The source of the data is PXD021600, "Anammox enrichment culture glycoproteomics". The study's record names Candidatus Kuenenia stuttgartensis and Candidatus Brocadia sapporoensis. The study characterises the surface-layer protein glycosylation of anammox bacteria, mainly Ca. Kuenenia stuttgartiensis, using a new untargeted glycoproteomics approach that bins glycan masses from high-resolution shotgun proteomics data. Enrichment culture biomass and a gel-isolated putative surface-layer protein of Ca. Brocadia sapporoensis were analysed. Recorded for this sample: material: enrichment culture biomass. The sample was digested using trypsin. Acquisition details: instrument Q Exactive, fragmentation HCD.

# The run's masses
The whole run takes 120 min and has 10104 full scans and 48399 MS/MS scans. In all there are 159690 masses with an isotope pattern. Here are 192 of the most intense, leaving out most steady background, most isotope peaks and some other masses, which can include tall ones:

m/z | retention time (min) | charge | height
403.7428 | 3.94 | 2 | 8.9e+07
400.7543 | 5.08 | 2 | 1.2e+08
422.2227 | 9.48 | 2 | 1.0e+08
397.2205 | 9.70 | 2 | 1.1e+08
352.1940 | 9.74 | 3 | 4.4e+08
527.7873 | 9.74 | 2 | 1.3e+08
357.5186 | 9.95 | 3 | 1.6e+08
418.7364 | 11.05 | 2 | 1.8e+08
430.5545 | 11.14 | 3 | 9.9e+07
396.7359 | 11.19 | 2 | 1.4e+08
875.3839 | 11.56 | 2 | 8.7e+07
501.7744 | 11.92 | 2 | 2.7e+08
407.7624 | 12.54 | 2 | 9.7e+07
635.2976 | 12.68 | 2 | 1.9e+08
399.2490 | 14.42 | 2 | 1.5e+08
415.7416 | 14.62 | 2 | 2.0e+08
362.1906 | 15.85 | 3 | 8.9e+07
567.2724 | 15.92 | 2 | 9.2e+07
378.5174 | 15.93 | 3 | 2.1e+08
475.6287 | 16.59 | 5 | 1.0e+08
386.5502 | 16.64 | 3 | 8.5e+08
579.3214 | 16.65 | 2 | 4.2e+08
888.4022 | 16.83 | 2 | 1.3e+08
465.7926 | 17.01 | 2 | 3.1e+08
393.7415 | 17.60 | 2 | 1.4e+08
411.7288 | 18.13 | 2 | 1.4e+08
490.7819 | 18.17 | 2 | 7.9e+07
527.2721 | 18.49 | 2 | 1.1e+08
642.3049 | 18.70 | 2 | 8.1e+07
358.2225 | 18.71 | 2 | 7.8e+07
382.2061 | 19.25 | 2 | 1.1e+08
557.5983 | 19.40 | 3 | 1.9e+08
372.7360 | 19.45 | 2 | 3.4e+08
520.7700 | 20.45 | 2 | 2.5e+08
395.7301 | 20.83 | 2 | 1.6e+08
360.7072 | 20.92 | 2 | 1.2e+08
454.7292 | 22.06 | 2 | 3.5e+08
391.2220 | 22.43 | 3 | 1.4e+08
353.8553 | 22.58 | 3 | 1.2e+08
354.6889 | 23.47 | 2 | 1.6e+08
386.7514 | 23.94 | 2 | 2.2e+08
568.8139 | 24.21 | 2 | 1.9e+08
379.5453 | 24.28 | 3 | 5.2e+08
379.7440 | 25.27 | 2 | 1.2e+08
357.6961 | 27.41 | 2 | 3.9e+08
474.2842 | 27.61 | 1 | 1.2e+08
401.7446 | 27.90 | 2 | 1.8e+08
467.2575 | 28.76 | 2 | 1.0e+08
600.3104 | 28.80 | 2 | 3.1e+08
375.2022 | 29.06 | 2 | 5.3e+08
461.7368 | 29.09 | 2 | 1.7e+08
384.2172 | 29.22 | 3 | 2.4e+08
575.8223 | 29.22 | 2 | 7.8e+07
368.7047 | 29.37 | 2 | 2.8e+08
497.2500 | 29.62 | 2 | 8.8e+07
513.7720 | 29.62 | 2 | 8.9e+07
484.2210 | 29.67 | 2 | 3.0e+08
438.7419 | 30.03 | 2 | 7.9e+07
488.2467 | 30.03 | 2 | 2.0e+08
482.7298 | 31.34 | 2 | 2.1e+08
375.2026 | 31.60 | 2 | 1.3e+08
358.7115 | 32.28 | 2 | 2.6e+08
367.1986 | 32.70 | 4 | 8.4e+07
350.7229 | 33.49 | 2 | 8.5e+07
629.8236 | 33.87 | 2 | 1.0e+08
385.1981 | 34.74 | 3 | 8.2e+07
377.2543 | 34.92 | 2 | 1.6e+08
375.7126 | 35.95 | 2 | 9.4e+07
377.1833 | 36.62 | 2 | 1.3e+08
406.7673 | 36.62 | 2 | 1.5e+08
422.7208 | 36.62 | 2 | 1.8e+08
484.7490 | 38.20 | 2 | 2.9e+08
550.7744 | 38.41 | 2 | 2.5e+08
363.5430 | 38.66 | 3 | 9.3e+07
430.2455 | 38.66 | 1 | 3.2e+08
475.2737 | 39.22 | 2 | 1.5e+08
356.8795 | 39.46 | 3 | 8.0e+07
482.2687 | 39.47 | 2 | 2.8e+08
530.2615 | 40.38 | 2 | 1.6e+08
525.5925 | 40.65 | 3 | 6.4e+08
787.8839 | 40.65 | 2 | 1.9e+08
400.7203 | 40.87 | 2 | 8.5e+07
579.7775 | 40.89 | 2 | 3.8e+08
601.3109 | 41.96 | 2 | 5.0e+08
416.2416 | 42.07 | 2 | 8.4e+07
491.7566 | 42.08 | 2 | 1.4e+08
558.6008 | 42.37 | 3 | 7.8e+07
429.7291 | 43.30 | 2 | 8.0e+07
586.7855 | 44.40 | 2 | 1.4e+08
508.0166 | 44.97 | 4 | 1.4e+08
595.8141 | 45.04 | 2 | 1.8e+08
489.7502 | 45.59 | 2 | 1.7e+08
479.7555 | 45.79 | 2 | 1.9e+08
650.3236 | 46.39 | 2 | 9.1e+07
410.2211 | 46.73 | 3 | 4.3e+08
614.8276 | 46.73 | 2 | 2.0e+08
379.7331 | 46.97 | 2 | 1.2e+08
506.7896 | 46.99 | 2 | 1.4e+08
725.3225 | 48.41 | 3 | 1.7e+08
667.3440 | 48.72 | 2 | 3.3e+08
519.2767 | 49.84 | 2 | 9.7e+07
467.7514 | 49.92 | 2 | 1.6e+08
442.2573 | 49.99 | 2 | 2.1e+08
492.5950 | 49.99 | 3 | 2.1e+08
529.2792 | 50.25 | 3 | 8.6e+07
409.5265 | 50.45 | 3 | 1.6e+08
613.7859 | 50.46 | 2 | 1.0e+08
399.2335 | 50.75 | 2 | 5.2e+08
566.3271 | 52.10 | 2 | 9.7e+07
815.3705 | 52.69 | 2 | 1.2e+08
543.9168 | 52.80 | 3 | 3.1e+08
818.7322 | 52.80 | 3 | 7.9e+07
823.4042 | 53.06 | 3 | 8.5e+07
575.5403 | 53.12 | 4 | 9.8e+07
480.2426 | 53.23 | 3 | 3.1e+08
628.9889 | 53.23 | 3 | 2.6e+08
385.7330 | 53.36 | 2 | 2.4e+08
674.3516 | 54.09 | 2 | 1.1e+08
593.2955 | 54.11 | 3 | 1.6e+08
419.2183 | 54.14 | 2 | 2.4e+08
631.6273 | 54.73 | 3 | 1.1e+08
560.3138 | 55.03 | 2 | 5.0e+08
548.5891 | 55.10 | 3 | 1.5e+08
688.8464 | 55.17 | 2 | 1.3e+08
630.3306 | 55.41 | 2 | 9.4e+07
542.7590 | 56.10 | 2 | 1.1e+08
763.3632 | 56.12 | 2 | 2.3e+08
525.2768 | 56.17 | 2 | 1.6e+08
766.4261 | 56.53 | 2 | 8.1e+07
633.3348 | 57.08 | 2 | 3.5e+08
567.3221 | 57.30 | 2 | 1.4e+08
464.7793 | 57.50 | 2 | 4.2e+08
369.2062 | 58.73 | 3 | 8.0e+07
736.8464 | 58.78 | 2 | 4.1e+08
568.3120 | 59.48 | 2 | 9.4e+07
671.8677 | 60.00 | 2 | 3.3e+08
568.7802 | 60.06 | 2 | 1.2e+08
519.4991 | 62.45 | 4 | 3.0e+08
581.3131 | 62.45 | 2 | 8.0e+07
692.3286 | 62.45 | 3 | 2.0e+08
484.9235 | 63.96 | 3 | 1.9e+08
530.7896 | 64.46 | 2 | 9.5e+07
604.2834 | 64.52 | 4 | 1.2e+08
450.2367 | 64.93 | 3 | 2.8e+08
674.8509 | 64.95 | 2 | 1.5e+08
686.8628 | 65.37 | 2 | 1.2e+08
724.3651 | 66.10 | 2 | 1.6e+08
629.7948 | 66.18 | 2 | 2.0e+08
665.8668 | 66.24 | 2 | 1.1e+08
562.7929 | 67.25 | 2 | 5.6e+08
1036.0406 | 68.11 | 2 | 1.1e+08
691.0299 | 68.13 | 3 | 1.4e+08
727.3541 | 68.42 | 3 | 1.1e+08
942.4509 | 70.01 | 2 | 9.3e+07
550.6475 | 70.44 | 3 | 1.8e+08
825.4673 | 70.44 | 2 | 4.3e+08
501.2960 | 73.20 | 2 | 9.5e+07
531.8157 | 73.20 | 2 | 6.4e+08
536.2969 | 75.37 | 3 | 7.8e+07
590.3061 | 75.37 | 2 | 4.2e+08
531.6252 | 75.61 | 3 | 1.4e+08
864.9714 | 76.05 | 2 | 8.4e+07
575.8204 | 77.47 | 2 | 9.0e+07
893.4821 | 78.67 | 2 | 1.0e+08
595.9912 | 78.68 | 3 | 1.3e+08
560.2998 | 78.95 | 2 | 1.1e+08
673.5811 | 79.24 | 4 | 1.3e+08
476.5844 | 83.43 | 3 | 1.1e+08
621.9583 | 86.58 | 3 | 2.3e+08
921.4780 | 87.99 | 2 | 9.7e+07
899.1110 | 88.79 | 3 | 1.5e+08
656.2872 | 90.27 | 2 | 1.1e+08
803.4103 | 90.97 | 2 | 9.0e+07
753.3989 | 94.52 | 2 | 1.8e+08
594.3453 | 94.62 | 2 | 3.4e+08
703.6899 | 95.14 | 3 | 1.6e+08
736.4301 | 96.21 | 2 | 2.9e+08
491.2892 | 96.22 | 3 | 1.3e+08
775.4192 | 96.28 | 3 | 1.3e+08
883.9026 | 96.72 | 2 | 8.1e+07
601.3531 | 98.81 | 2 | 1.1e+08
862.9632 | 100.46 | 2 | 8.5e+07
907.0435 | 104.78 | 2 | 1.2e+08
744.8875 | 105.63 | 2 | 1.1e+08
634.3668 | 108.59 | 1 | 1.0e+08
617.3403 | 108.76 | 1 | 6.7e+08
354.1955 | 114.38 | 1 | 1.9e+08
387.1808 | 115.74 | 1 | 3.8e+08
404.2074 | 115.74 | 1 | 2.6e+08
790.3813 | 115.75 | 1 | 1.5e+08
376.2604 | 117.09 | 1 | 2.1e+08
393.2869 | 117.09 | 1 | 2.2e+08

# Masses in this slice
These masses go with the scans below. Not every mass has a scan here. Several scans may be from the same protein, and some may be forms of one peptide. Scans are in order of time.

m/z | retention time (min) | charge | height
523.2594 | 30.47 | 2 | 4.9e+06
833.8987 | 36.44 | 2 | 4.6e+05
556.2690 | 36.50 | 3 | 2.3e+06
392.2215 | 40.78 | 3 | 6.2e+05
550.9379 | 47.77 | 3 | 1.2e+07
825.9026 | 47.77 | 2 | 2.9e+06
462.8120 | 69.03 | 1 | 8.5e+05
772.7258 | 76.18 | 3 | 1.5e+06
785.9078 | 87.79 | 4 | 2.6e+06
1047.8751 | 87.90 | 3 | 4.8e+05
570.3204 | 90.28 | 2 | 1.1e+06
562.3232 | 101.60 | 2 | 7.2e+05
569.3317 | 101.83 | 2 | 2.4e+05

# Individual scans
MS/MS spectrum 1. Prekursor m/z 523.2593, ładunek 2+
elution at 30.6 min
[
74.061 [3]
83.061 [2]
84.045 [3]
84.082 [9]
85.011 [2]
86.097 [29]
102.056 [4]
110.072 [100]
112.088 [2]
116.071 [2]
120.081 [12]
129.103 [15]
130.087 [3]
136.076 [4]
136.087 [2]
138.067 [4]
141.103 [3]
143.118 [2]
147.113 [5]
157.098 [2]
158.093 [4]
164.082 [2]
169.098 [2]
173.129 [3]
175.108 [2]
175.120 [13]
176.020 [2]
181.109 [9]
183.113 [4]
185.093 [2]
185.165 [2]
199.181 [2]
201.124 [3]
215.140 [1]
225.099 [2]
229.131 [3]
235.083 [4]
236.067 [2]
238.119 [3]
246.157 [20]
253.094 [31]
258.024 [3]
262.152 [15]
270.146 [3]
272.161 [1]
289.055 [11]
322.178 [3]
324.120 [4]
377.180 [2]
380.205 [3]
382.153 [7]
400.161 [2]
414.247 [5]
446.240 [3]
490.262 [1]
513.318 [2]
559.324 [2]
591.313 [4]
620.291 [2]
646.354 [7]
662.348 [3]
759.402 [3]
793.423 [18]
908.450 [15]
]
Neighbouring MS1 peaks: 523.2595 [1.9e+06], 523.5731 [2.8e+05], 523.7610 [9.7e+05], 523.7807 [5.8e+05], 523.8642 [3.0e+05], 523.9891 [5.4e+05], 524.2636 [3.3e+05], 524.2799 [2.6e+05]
Shortlist:
1. HDFSLAEAR - 99%
Ion assignments:
84.045,Imm-E-H2O
86.097,Imm-L/I
102.056,Imm-E
110.072,Imm-H
112.088,Imm-R-NH3
120.081,Imm-F
158.093,y1-NH3
173.129,internal SL-CO
175.120,y1
183.113,internal SL-H2O
201.124,internal SL
225.099,a2
229.131,y2-NH3
235.083,b2-H2O
246.157,y2
253.094,b2
272.161,internal SLA
382.153,b3-H2O
400.161,b3
446.240,y4
559.324,y5
646.354,y6
793.423,y7
908.450,y8

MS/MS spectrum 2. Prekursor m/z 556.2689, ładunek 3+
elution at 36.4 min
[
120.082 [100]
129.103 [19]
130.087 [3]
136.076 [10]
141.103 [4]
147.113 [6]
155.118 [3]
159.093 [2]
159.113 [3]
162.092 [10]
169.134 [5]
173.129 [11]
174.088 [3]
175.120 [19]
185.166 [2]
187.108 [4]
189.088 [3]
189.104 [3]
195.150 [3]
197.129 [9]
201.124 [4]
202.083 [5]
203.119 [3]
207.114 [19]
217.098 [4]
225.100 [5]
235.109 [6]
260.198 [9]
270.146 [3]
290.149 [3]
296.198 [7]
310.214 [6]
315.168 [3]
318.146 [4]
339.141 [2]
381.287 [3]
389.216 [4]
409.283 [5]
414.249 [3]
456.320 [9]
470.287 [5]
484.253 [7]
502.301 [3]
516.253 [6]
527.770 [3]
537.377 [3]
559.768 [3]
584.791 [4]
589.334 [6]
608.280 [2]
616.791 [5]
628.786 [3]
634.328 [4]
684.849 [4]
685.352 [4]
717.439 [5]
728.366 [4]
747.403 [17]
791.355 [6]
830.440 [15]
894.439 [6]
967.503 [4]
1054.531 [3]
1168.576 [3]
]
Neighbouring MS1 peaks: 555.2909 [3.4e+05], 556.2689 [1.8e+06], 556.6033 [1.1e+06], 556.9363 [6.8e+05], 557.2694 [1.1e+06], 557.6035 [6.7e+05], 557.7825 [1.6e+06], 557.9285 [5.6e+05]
Shortlist:
1. FSTVNSHM(+15.99)GTSLVDR - 99%
Ion assignments:
120.082,Imm-F
173.129,internal TV-CO
174.088,internal NS-CO
175.120,y1
189.088,internal ST
201.124,internal TV
202.083,internal NS
207.114,a2
217.098,b2-H2O
225.100,internal SH
235.109,b2
290.149,y2
315.168,internal TVN
318.146,b3-H2O
339.141,internal NSH
389.216,y3
484.253,y9-CH4SO++
502.301,y4
516.253,y9++
527.770,y10-CH4SO++
559.768,y10++
584.791,y11-CH4SO++
589.334,y5
608.280,y11-NH3++
616.791,y11++
747.403,y7
830.440,y8-CH4SO
894.439,y8
967.503,y9-CH4SO
1054.531,y10-CH4SO
1168.576,y11-CH4SO

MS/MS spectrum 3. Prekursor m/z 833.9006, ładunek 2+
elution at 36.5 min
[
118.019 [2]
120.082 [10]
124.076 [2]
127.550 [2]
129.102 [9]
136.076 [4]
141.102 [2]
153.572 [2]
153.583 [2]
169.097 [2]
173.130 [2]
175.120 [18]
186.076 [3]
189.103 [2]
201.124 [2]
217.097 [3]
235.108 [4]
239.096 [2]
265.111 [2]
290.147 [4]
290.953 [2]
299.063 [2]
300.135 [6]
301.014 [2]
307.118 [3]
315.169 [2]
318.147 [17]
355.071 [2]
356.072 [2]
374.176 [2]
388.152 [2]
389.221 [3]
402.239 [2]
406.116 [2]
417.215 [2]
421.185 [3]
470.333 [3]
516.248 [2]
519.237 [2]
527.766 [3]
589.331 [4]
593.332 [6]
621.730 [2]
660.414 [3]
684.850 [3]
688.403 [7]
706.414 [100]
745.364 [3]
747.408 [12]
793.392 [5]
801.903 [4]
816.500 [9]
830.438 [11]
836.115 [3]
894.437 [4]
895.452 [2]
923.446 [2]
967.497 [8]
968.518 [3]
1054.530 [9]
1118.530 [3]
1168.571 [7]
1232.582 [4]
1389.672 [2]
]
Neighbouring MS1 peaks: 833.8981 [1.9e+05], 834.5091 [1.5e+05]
Same neutral mass as scan 2, in a different charge state and at about the same time. Recurring here: scan 2's b2, y1, y2, y3, y5, y7, y8 and y9++.
Shortlist:
1. FSTVNSHM(+15.99)GTSLVDR - 99%
Ion assignments:
120.082,Imm-F
175.120,y1
217.097,b2-H2O
235.108,b2
290.147,y2
315.169,internal TVN
318.147,b3-H2O
389.221,y3
417.215,b4-H2O
516.248,y9++
589.331,y5
747.408,y7
801.903,precursor-CH4SO++
830.438,y8-CH4SO
894.437,y8
967.497,y9-CH4SO
1054.530,y10-CH4SO
1118.530,y10
1168.571,y11-CH4SO
1232.582,y11

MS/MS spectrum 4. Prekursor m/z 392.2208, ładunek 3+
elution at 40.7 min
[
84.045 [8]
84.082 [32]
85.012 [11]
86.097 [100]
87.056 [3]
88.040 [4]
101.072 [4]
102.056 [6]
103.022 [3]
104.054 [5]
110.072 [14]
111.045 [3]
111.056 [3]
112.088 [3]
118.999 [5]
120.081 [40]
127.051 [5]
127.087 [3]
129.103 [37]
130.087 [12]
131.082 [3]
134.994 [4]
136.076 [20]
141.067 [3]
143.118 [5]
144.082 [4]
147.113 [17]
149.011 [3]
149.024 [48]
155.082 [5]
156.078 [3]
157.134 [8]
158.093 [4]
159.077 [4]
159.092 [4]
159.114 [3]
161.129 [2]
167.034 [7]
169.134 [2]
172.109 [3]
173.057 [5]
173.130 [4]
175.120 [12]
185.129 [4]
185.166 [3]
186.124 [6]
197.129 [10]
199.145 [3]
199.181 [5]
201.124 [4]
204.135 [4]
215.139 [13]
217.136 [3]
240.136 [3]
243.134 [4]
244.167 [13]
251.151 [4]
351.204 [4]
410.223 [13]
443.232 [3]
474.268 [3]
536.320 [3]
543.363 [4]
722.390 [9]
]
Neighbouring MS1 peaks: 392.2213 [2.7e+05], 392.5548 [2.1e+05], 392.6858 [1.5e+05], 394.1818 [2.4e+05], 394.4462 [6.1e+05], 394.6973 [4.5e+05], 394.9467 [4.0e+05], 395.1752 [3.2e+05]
Shortlist:
1. ELLPGEGKFGK - 85%
2. none of these - 15%
Ion assignments:
84.045,Imm-E-H2O
84.082,Imm-K-NH3
86.097,Imm-L/I
102.056,a1
120.081,Imm-F
129.103,y1-H2O
130.087,y1-NH3
147.113,y1
186.124,y2-H2O
204.135,y2
215.139,a2
243.134,b2
351.204,y3
410.223,y8++
536.320,y5
722.390,y7

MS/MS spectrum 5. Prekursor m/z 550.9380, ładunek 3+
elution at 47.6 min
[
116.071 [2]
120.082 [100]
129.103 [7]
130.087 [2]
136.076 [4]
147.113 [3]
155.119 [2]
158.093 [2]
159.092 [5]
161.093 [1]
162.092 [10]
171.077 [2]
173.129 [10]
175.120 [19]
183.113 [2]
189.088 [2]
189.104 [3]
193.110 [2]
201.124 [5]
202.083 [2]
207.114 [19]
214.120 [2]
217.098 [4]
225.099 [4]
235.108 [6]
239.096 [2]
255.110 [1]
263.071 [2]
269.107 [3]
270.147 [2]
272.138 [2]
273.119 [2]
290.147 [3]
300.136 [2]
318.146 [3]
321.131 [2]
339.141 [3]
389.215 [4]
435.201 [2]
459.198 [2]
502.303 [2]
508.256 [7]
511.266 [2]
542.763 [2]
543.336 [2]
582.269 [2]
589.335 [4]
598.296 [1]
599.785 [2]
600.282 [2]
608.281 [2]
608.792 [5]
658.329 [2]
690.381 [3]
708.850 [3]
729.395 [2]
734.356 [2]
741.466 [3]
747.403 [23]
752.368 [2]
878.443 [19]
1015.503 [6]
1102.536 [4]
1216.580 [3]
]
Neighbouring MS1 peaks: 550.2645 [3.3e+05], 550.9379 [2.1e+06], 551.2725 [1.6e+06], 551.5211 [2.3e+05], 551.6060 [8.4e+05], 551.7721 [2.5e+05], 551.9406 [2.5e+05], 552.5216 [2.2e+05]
Relative to scan 2, the neutral mass is about 15.99 Da lighter. Shared peaks include that scan's b2, y1, y2, y3, y4, y5 and y7. Shifted by that mass, divided by the ion's charge: scan 2's y8 to 878.443, y9++ to 508.256, y11++ to 608.792.
Shortlist:
1. FSTVNSHMGTSLVDR - 99%
Ion assignments:
120.082,Imm-F
158.093,y1-NH3
161.093,internal ST-CO
171.077,internal ST-H2O
173.129,internal TV-CO
175.120,y1
183.113,internal TV-H2O
189.088,internal ST
201.124,internal TV
202.083,internal NS
207.114,a2
214.120,internal VN
217.098,b2-H2O
225.099,internal SH
235.108,b2
269.107,internal HM
272.138,y2-H2O
273.119,y2-NH3
290.147,y2
318.146,b3-H2O
321.131,internal NSH-H2O
339.141,internal NSH
389.215,y3
502.303,y4
508.256,y9++
542.763,y10-H2O++
589.335,y5
599.785,y11-H2O++
600.282,y11-NH3++
608.792,y11++
658.329,y12++
690.381,y6
708.850,y13++
729.395,y7-H2O
747.403,y7
752.368,y14++
878.443,y8
1015.503,y9
1102.536,y10
1216.580,y11

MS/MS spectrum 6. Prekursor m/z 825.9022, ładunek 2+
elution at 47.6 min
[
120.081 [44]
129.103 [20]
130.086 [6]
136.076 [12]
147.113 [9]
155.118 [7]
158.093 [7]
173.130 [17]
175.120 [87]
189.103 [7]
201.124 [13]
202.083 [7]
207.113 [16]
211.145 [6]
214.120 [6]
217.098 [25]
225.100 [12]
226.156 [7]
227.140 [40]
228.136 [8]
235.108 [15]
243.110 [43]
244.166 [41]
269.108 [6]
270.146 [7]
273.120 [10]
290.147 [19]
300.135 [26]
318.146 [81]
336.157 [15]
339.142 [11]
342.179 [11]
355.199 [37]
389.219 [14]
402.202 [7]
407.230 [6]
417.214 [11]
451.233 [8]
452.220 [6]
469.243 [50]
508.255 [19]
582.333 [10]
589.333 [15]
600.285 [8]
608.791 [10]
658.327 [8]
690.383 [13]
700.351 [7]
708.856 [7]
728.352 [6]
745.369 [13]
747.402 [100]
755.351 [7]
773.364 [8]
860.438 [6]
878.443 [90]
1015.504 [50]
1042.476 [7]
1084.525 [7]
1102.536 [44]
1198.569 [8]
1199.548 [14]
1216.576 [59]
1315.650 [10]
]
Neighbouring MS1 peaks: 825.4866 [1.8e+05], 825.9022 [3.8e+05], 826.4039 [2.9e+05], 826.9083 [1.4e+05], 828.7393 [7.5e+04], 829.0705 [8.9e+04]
Same neutral mass as scan 5, at another charge and at about the same time. The peaks in common include scan 5's y8, y9, y9++, y10, y11, y11++, y12++ and y13++.
Shortlist:
1. FSTVNSHMGTSLVDR - 99%
Ion assignments:
120.081,Imm-F
158.093,y1-NH3
173.130,internal TV-CO
175.120,y1
201.124,internal TV
202.083,internal NS
207.113,a2
214.120,internal VN
217.098,b2-H2O
225.100,internal SH
235.108,b2
269.108,internal HM
273.120,y2-NH3
290.147,y2
318.146,b3-H2O
336.157,b3
339.142,internal NSH
389.219,y3
402.202,internal STVN
417.214,b4-H2O
508.255,y9++
589.333,y5
600.285,y11-NH3++
608.791,y11++
658.327,y12++
690.383,y6
708.856,y13++
745.369,a7
747.402,y7
755.351,b7-H2O
773.364,b7
860.438,y8-H2O
878.443,y8
1015.504,y9
1084.525,y10-H2O
1102.536,y10
1198.569,y11-H2O
1199.548,y11-NH3
1216.576,y11
1315.650,y12

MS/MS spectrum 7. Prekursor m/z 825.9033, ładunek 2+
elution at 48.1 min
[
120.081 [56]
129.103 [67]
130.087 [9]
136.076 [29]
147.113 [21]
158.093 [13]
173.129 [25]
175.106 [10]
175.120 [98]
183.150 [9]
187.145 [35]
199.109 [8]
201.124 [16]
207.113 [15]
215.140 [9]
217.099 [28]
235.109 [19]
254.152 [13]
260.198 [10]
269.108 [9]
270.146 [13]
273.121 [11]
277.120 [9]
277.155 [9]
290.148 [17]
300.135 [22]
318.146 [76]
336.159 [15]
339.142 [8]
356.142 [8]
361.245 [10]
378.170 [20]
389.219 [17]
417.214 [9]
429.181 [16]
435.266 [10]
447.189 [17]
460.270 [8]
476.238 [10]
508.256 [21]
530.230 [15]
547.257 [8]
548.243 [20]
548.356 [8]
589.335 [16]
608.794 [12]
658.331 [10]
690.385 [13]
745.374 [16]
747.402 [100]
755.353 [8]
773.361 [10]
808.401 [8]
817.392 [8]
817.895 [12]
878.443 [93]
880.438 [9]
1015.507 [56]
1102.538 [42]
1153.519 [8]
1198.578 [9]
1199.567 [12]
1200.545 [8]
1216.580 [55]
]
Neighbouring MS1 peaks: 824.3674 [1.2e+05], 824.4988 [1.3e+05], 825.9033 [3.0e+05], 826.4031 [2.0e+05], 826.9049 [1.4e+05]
Same neutral mass as scan 5, at another charge and at about the same time. Recurring here: scan 5's y7, y8, y9, y9++, y10, y11, y11++ and y12++.
Shortlist:
1. FSTVNSHMGTSLVDR - 99%
Ion assignments:
120.081,Imm-F
158.093,y1-NH3
173.129,internal TV-CO
175.120,y1
201.124,internal TV
207.113,a2
217.099,b2-H2O
235.109,b2
269.108,internal HM
273.121,y2-NH3
290.148,y2
318.146,b3-H2O
336.159,b3
339.142,internal NSH
356.142,internal SHM
389.219,y3
417.214,b4-H2O
508.256,y9++
589.335,y5
608.794,y11++
658.331,y12++
690.385,y6
747.402,y7
755.353,b7-H2O
773.361,b7
817.392,precursor-NH3++
817.895,precursor-NH3++ M+1
878.443,y8
1015.507,y9
1102.538,y10
1198.578,y11-H2O
1199.567,y11-NH3
1216.580,y11

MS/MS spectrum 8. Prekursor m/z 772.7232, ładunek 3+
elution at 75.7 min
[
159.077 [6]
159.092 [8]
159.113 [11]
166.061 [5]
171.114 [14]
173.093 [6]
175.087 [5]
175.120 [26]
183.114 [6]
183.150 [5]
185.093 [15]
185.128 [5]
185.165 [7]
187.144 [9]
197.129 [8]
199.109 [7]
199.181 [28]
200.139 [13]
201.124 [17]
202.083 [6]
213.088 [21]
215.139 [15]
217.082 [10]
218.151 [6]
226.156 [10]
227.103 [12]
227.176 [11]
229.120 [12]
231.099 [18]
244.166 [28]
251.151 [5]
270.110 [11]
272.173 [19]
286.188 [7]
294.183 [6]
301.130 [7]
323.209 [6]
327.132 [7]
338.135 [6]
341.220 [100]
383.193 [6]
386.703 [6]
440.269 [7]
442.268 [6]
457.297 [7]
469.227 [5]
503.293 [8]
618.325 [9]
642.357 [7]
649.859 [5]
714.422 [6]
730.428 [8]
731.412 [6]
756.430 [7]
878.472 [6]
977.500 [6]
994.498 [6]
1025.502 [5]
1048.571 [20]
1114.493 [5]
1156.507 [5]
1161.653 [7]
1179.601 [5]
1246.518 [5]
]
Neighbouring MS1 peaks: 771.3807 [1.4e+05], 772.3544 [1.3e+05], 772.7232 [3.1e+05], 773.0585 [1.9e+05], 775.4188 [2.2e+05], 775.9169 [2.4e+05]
Shortlist:
1. IGPDNSGDVYHLGLTATYTPPK - 90%
Ion assignments:
171.114,b2
226.156,y2-H2O
244.166,y2
270.110,internal GPD
323.209,y3-H2O
327.132,internal PDN
341.220,y3
383.193,b4
442.268,y4
649.859,y12++
878.472,y8
1048.571,y10
1161.653,y11

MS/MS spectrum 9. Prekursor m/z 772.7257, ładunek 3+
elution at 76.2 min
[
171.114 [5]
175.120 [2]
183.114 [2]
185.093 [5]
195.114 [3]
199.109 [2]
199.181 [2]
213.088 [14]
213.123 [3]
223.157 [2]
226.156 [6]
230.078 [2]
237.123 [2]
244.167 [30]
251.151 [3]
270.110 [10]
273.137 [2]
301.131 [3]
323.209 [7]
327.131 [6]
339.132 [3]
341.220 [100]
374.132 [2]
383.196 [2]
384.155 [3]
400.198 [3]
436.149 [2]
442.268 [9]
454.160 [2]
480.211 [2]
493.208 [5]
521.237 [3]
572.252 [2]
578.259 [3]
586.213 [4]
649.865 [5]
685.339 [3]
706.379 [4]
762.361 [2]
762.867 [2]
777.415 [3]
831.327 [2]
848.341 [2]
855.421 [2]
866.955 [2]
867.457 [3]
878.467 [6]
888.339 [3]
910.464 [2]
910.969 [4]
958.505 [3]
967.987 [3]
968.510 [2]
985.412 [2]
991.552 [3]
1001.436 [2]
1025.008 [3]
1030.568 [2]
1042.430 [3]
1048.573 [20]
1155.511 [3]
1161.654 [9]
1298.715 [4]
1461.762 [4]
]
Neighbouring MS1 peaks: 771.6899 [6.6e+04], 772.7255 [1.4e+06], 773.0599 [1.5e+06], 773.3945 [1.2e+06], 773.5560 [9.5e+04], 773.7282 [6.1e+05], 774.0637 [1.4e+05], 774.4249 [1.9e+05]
Same precursor as scan 8 and at about the same time. Recurring here: that scan's b4, y2, y3, y4, y8, y10, y11 and y12++.
Shortlist:
1. IGPDNSGDVYHLGLTATYTPPK - 99%
Ion assignments:
171.114,b2
185.093,internal PD-CO
195.114,internal PP
199.109,internal TP
213.088,internal PD
213.123,y4-NH3++
223.157,internal HL-CO
226.156,y2-H2O
230.078,internal DN
244.167,y2
251.151,internal HL
270.110,internal GPD
273.137,internal YH-CO
301.131,internal YH
323.209,y3-H2O
327.131,internal PDN
341.220,y3
374.132,internal DNSG
383.196,b4
384.155,internal GPDN
400.198,internal VYH
442.268,y4
480.211,b5-NH3
578.259,b11++
586.213,internal PDNSGD
649.865,y12++
706.379,y6
777.415,y7
866.955,y16++
867.457,y16++ M+1
878.467,y8
910.464,y17++
910.969,y17++ M+1
991.552,y9
1025.008,y19++
1030.568,y10-H2O
1048.573,y10
1155.511,b11
1161.654,y11
1298.715,y12

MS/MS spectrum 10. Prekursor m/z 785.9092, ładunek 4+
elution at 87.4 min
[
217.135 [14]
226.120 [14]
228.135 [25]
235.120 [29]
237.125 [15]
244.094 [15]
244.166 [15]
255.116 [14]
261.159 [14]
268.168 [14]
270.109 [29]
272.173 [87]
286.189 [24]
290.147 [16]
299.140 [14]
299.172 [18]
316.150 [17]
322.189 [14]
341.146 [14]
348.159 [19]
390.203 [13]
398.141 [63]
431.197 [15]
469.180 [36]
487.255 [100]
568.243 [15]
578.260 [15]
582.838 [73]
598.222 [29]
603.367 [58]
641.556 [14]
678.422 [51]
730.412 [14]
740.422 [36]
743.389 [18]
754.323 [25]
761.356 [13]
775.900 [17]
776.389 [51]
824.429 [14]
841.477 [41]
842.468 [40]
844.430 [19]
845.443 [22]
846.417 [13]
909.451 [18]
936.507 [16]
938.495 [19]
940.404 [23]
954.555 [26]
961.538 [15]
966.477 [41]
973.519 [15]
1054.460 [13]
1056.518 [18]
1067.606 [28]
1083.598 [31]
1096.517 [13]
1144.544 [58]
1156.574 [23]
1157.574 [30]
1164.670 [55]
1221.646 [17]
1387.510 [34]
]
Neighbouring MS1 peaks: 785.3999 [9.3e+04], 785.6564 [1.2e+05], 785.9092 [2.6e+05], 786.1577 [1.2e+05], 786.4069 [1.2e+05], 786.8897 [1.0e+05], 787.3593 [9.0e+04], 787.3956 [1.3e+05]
Shortlist:
1. IGPDNSGDVYHLGLTATYTPPKELLPGEGK with an M+1 precursor - 90%
Ion assignments:
244.094,internal GEG
268.168,b3
270.109,internal GPD
316.150,y3-NH3
341.146,internal PGEG
390.203,y4
487.255,y5
578.260,b11++
582.838,y11++
678.422,internal PPKELL
842.468,y8
936.507,y18++
1067.606,y10
1164.670,y11

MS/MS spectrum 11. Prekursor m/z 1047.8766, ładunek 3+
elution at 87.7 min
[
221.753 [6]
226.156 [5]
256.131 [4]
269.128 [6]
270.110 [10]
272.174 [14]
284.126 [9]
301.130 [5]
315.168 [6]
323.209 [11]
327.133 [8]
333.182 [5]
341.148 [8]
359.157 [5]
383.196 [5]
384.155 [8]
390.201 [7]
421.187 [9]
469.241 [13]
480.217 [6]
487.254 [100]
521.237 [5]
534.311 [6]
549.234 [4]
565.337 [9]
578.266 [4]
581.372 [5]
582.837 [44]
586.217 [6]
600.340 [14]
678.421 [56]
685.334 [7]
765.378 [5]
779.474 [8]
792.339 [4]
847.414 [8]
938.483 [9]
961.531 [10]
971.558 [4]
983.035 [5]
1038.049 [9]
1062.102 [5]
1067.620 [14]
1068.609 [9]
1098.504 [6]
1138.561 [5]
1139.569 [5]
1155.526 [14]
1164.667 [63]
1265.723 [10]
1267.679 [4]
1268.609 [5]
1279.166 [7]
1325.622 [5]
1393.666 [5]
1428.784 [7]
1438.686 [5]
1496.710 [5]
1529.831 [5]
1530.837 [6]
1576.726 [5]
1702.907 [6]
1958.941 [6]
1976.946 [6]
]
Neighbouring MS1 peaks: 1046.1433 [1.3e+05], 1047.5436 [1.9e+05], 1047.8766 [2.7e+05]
Shortlist:
1. IGPDNSGDVYHLGLTATYTPPKELLPGEGK with an M+2 precursor - 90%
Ion assignments:
226.156,internal PK
270.110,internal GPD
284.126,internal PGE
301.130,internal YH
315.168,y3-H2O
323.209,internal PPK
327.133,internal PDN
333.182,y3
341.148,internal PGEG
359.157,internal SGDV
383.196,b4
384.155,internal GPDN
390.201,y4
469.241,y5-H2O
480.217,b5-NH3
487.254,y5
534.311,y10++
565.337,internal PPKEL
578.266,b11++
581.372,internal PKELL
582.837,y11++
586.217,internal PDNSGD
600.340,y6
678.421,internal PPKELL
847.414,b17-H2O++
1067.620,y10
1155.526,b11
1164.667,y11
1265.723,y12
1268.609,b12
1325.622,b13
1428.784,y13
1438.686,b14
1529.831,y14
1530.837,y14 M+1
1958.941,b19-NH3

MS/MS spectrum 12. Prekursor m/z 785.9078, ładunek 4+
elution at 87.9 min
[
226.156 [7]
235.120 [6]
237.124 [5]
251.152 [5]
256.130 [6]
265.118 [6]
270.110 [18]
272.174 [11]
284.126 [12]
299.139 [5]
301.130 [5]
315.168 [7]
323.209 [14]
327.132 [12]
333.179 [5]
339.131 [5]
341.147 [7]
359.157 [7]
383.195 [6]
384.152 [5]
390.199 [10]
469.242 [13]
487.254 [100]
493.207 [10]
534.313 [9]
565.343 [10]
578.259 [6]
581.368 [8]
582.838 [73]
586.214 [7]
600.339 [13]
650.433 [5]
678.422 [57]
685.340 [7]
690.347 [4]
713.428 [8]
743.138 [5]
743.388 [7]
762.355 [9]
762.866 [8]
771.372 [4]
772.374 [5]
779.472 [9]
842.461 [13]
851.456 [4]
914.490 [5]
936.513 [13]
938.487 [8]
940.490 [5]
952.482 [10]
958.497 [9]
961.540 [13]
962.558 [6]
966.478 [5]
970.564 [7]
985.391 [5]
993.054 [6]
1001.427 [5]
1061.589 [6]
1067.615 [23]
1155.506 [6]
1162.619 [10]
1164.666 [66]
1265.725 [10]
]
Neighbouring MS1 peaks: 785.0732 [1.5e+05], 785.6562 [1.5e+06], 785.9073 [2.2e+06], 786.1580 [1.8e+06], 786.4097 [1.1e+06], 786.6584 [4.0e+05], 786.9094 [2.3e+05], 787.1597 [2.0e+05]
Shortlist:
1. IGPDNSGDVYHLGLTATYTPPKELLPGEGK with an M+1 precursor - 98%
Ion assignments:
226.156,internal PK
237.124,internal TY-CO
251.152,internal HL
265.118,internal TY
270.110,internal GPD
284.126,internal PGE
301.130,internal YH
315.168,y3-H2O
323.209,internal PPK
327.132,internal PDN
333.179,y3
341.147,internal PGEG
359.157,internal SGDV
383.195,b4
384.152,internal GPDN
390.199,y4
469.242,y5-H2O
487.254,y5
534.313,y10++
578.259,b11++
581.368,internal PKELL
582.838,y11++
586.214,internal PDNSGD
600.339,y6
678.422,internal PPKELL
713.428,y7
842.461,y8
851.456,y16++
936.513,y18++
970.564,y9
993.054,y19++
1001.427,b10-NH3
1061.589,y20++
1067.615,y10
1155.506,b11
1164.666,y11
1265.725,y12

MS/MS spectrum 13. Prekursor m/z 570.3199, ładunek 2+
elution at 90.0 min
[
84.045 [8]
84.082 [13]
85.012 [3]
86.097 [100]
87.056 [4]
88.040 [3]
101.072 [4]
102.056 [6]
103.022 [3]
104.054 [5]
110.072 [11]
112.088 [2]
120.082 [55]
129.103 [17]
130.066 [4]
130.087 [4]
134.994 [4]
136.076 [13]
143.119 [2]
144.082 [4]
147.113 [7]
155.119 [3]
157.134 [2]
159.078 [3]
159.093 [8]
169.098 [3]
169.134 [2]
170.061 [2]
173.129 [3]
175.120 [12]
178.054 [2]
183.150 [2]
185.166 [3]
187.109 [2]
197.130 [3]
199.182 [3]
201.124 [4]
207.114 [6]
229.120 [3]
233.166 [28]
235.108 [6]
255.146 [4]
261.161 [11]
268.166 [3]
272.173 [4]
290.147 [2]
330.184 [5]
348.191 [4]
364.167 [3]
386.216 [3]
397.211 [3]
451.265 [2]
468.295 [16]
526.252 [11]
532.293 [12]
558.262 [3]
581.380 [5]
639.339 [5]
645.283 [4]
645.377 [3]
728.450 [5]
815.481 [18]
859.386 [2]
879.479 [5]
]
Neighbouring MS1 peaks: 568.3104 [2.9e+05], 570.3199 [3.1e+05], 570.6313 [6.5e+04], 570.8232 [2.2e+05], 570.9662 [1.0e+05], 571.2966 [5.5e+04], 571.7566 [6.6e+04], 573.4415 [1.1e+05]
Shortlist:
1. LFSFLPLM(+15.99)R - 95%
Ion assignments:
86.097,Imm-L/I
104.054,Imm-M
112.088,Imm-R-NH3
120.082,Imm-F
175.120,y1
207.114,internal FS-CO
233.166,a2
235.108,internal FS
261.161,b2
330.184,b3-H2O
348.191,b3
468.295,y4-CH4SO
532.293,y4
581.380,y5-CH4SO
645.377,y5
728.450,y6-CH4SO
815.481,y7-CH4SO
879.479,y7

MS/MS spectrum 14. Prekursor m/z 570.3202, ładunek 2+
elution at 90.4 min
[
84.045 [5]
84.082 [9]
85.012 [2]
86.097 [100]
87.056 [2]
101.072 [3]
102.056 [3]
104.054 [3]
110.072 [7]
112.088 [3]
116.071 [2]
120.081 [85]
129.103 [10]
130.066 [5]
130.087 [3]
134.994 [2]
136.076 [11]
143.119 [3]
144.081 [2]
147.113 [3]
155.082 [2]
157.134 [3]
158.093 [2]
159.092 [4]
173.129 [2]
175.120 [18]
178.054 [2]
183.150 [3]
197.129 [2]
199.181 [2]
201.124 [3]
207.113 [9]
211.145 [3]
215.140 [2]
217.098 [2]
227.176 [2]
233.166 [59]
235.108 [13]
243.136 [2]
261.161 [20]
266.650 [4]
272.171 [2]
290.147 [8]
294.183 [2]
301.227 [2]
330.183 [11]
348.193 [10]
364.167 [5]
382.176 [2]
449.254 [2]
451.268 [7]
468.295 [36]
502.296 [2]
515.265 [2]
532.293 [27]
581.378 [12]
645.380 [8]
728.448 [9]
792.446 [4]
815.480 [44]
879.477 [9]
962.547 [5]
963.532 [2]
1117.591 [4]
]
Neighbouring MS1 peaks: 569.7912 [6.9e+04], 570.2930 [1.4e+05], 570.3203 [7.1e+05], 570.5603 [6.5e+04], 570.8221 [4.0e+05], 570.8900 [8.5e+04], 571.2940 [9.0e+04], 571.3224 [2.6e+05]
The same precursor as scan 13 and at about the same time. The peaks in common include that scan's b2, b3, y1, y4, y5 and y7.
Shortlist:
1. LFSFLPLM(+15.99)R - 99%
Ion assignments:
86.097,Imm-L/I
104.054,Imm-M
112.088,Imm-R-NH3
120.081,Imm-F
158.093,y1-NH3
175.120,y1
183.150,internal LP-CO
207.113,internal FS-CO
211.145,internal LP
217.098,internal FS-H2O
233.166,a2
235.108,internal FS
261.161,b2
266.650,y4++
330.183,b3-H2O
348.193,b3
364.167,internal FSF-H2O
382.176,internal FSF
468.295,y4-CH4SO
515.265,y4-NH3
532.293,y4
581.378,y5-CH4SO
645.380,y5
728.448,y6-CH4SO
792.446,y6
815.480,y7-CH4SO
879.477,y7
962.547,y8-CH4SO

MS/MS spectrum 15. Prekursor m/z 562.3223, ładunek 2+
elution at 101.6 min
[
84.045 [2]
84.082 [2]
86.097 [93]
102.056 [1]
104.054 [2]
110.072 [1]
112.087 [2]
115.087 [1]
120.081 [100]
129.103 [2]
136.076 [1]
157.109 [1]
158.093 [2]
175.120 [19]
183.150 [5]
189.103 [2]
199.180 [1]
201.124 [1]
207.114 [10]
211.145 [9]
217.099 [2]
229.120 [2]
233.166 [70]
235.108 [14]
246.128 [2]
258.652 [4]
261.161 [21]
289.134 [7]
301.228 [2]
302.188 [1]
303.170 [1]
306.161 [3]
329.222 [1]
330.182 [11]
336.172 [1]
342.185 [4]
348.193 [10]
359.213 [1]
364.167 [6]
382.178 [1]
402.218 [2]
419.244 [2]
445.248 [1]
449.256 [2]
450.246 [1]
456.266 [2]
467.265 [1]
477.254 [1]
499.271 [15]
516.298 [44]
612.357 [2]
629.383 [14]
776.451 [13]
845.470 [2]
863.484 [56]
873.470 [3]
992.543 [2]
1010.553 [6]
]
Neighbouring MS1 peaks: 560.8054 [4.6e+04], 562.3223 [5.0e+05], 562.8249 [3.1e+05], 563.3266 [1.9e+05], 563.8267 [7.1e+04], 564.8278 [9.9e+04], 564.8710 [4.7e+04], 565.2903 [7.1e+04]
Relative to scan 13, this peptide measures about 16.00 Da lighter. The peaks in common include that scan's b2, b3 and y1. Shifted by that mass: scan 13's y4 to 516.298, y5 to 629.383, y7 to 863.484.
Shortlist:
1. LFSFLPLMR - 99%
Ion assignments:
86.097,Imm-L/I
104.054,Imm-M
112.087,Imm-R-NH3
120.081,Imm-F
157.109,y1-H2O
158.093,y1-NH3
175.120,y1
183.150,internal LP-CO
207.114,internal FS-CO
211.145,internal LP
217.099,internal FS-H2O
233.166,a2
235.108,internal FS
258.652,y4++
261.161,b2
289.134,y2-NH3
306.161,y2
330.182,b3-H2O
342.185,internal PLM
348.193,b3
364.167,internal FSF-H2O
382.178,internal FSF
402.218,y3-NH3
419.244,y3
445.248,internal SFLP
477.254,b4-H2O
499.271,y4-NH3
516.298,y4
612.357,y5-NH3
629.383,y5
776.451,y6
845.470,y7-H2O
863.484,y7
992.543,y8-H2O
1010.553,y8

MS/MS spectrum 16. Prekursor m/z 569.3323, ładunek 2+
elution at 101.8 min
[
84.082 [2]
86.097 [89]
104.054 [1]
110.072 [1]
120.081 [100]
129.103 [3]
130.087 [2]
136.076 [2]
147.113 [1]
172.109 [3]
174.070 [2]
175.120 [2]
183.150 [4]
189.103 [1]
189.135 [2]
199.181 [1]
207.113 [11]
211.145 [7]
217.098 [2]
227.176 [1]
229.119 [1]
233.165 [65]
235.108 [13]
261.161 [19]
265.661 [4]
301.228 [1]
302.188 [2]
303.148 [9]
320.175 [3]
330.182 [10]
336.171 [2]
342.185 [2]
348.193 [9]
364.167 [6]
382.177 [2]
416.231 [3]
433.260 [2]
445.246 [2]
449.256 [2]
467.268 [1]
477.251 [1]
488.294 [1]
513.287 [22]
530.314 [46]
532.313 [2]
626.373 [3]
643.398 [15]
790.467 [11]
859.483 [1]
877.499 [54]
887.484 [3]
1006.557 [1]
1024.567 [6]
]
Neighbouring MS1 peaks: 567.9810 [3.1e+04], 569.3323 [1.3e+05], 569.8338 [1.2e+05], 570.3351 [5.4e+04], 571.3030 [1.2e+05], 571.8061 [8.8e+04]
Compared with scan 15, this peptide measures about 14.02 Da heavier. The peaks in common include scan 15's b2 and b3. Shifted by that mass, divided by the ion's charge: scan 15's y1 to 189.135, y2 to 320.175, y3 to 433.260, y4 to 530.314, y4++ to 265.661.
Shortlist:
1. LFSFLPLMR(+14.02) - 90%
Ion assignments:
86.097,Imm-L/I
104.054,Imm-M
120.081,Imm-F
172.109,y1-NH3
183.150,internal LP-CO
189.135,y1
207.113,internal FS-CO
211.145,internal LP
217.098,internal FS-H2O
233.165,a2
235.108,internal FS
261.161,b2
265.661,y4++
303.148,y2-NH3
320.175,y2
330.182,b3-H2O
342.185,internal PLM
348.193,b3
364.167,internal FSF-H2O
382.177,internal FSF
416.231,y3-NH3
433.260,y3
445.246,internal SFLP
477.251,b4-H2O
513.287,y4-NH3
530.314,y4
626.373,y5-NH3
643.398,y5
790.467,y6
859.483,y7-H2O
877.499,y7
1006.557,y8-H2O
1024.567,y8

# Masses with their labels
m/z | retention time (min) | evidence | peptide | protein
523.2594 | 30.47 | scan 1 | HDFSLAEAR | hao
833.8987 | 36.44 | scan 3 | FSTVNSHM(+15.99)GTSLVDR | hao
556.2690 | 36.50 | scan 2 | FSTVNSHM(+15.99)GTSLVDR | hao
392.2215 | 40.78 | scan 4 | ELLPGEGKFGK | hao
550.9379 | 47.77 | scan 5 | FSTVNSHMGTSLVDR | hao
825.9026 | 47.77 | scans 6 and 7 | FSTVNSHMGTSLVDR | hao
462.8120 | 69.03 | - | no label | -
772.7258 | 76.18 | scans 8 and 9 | IGPDNSGDVYHLGLTATYTPPK | hao
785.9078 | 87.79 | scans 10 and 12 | IGPDNSGDVYHLGLTATYTPPKELLPGEGK with an M+1 precursor | hao
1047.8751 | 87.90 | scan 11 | IGPDNSGDVYHLGLTATYTPPKELLPGEGK with an M+2 precursor | hao
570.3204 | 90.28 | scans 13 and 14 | LFSFLPLM(+15.99)R | hao
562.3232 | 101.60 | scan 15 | LFSFLPLMR | hao
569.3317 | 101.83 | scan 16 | LFSFLPLMR(+14.02) | hao

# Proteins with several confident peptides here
- Scans 1, 2, 3, 4, 5, 6, 7, 8, 9, 10, 11, 12, 13, 14, 15 and 16: 6 peptides of Putative hydroxylamine oxidoreductase hao (hao, Q1Q7J1, Kuenenia stuttgartiensis). These scans cover residues 133-174, 307-315 and 382-396 of its 591 residues.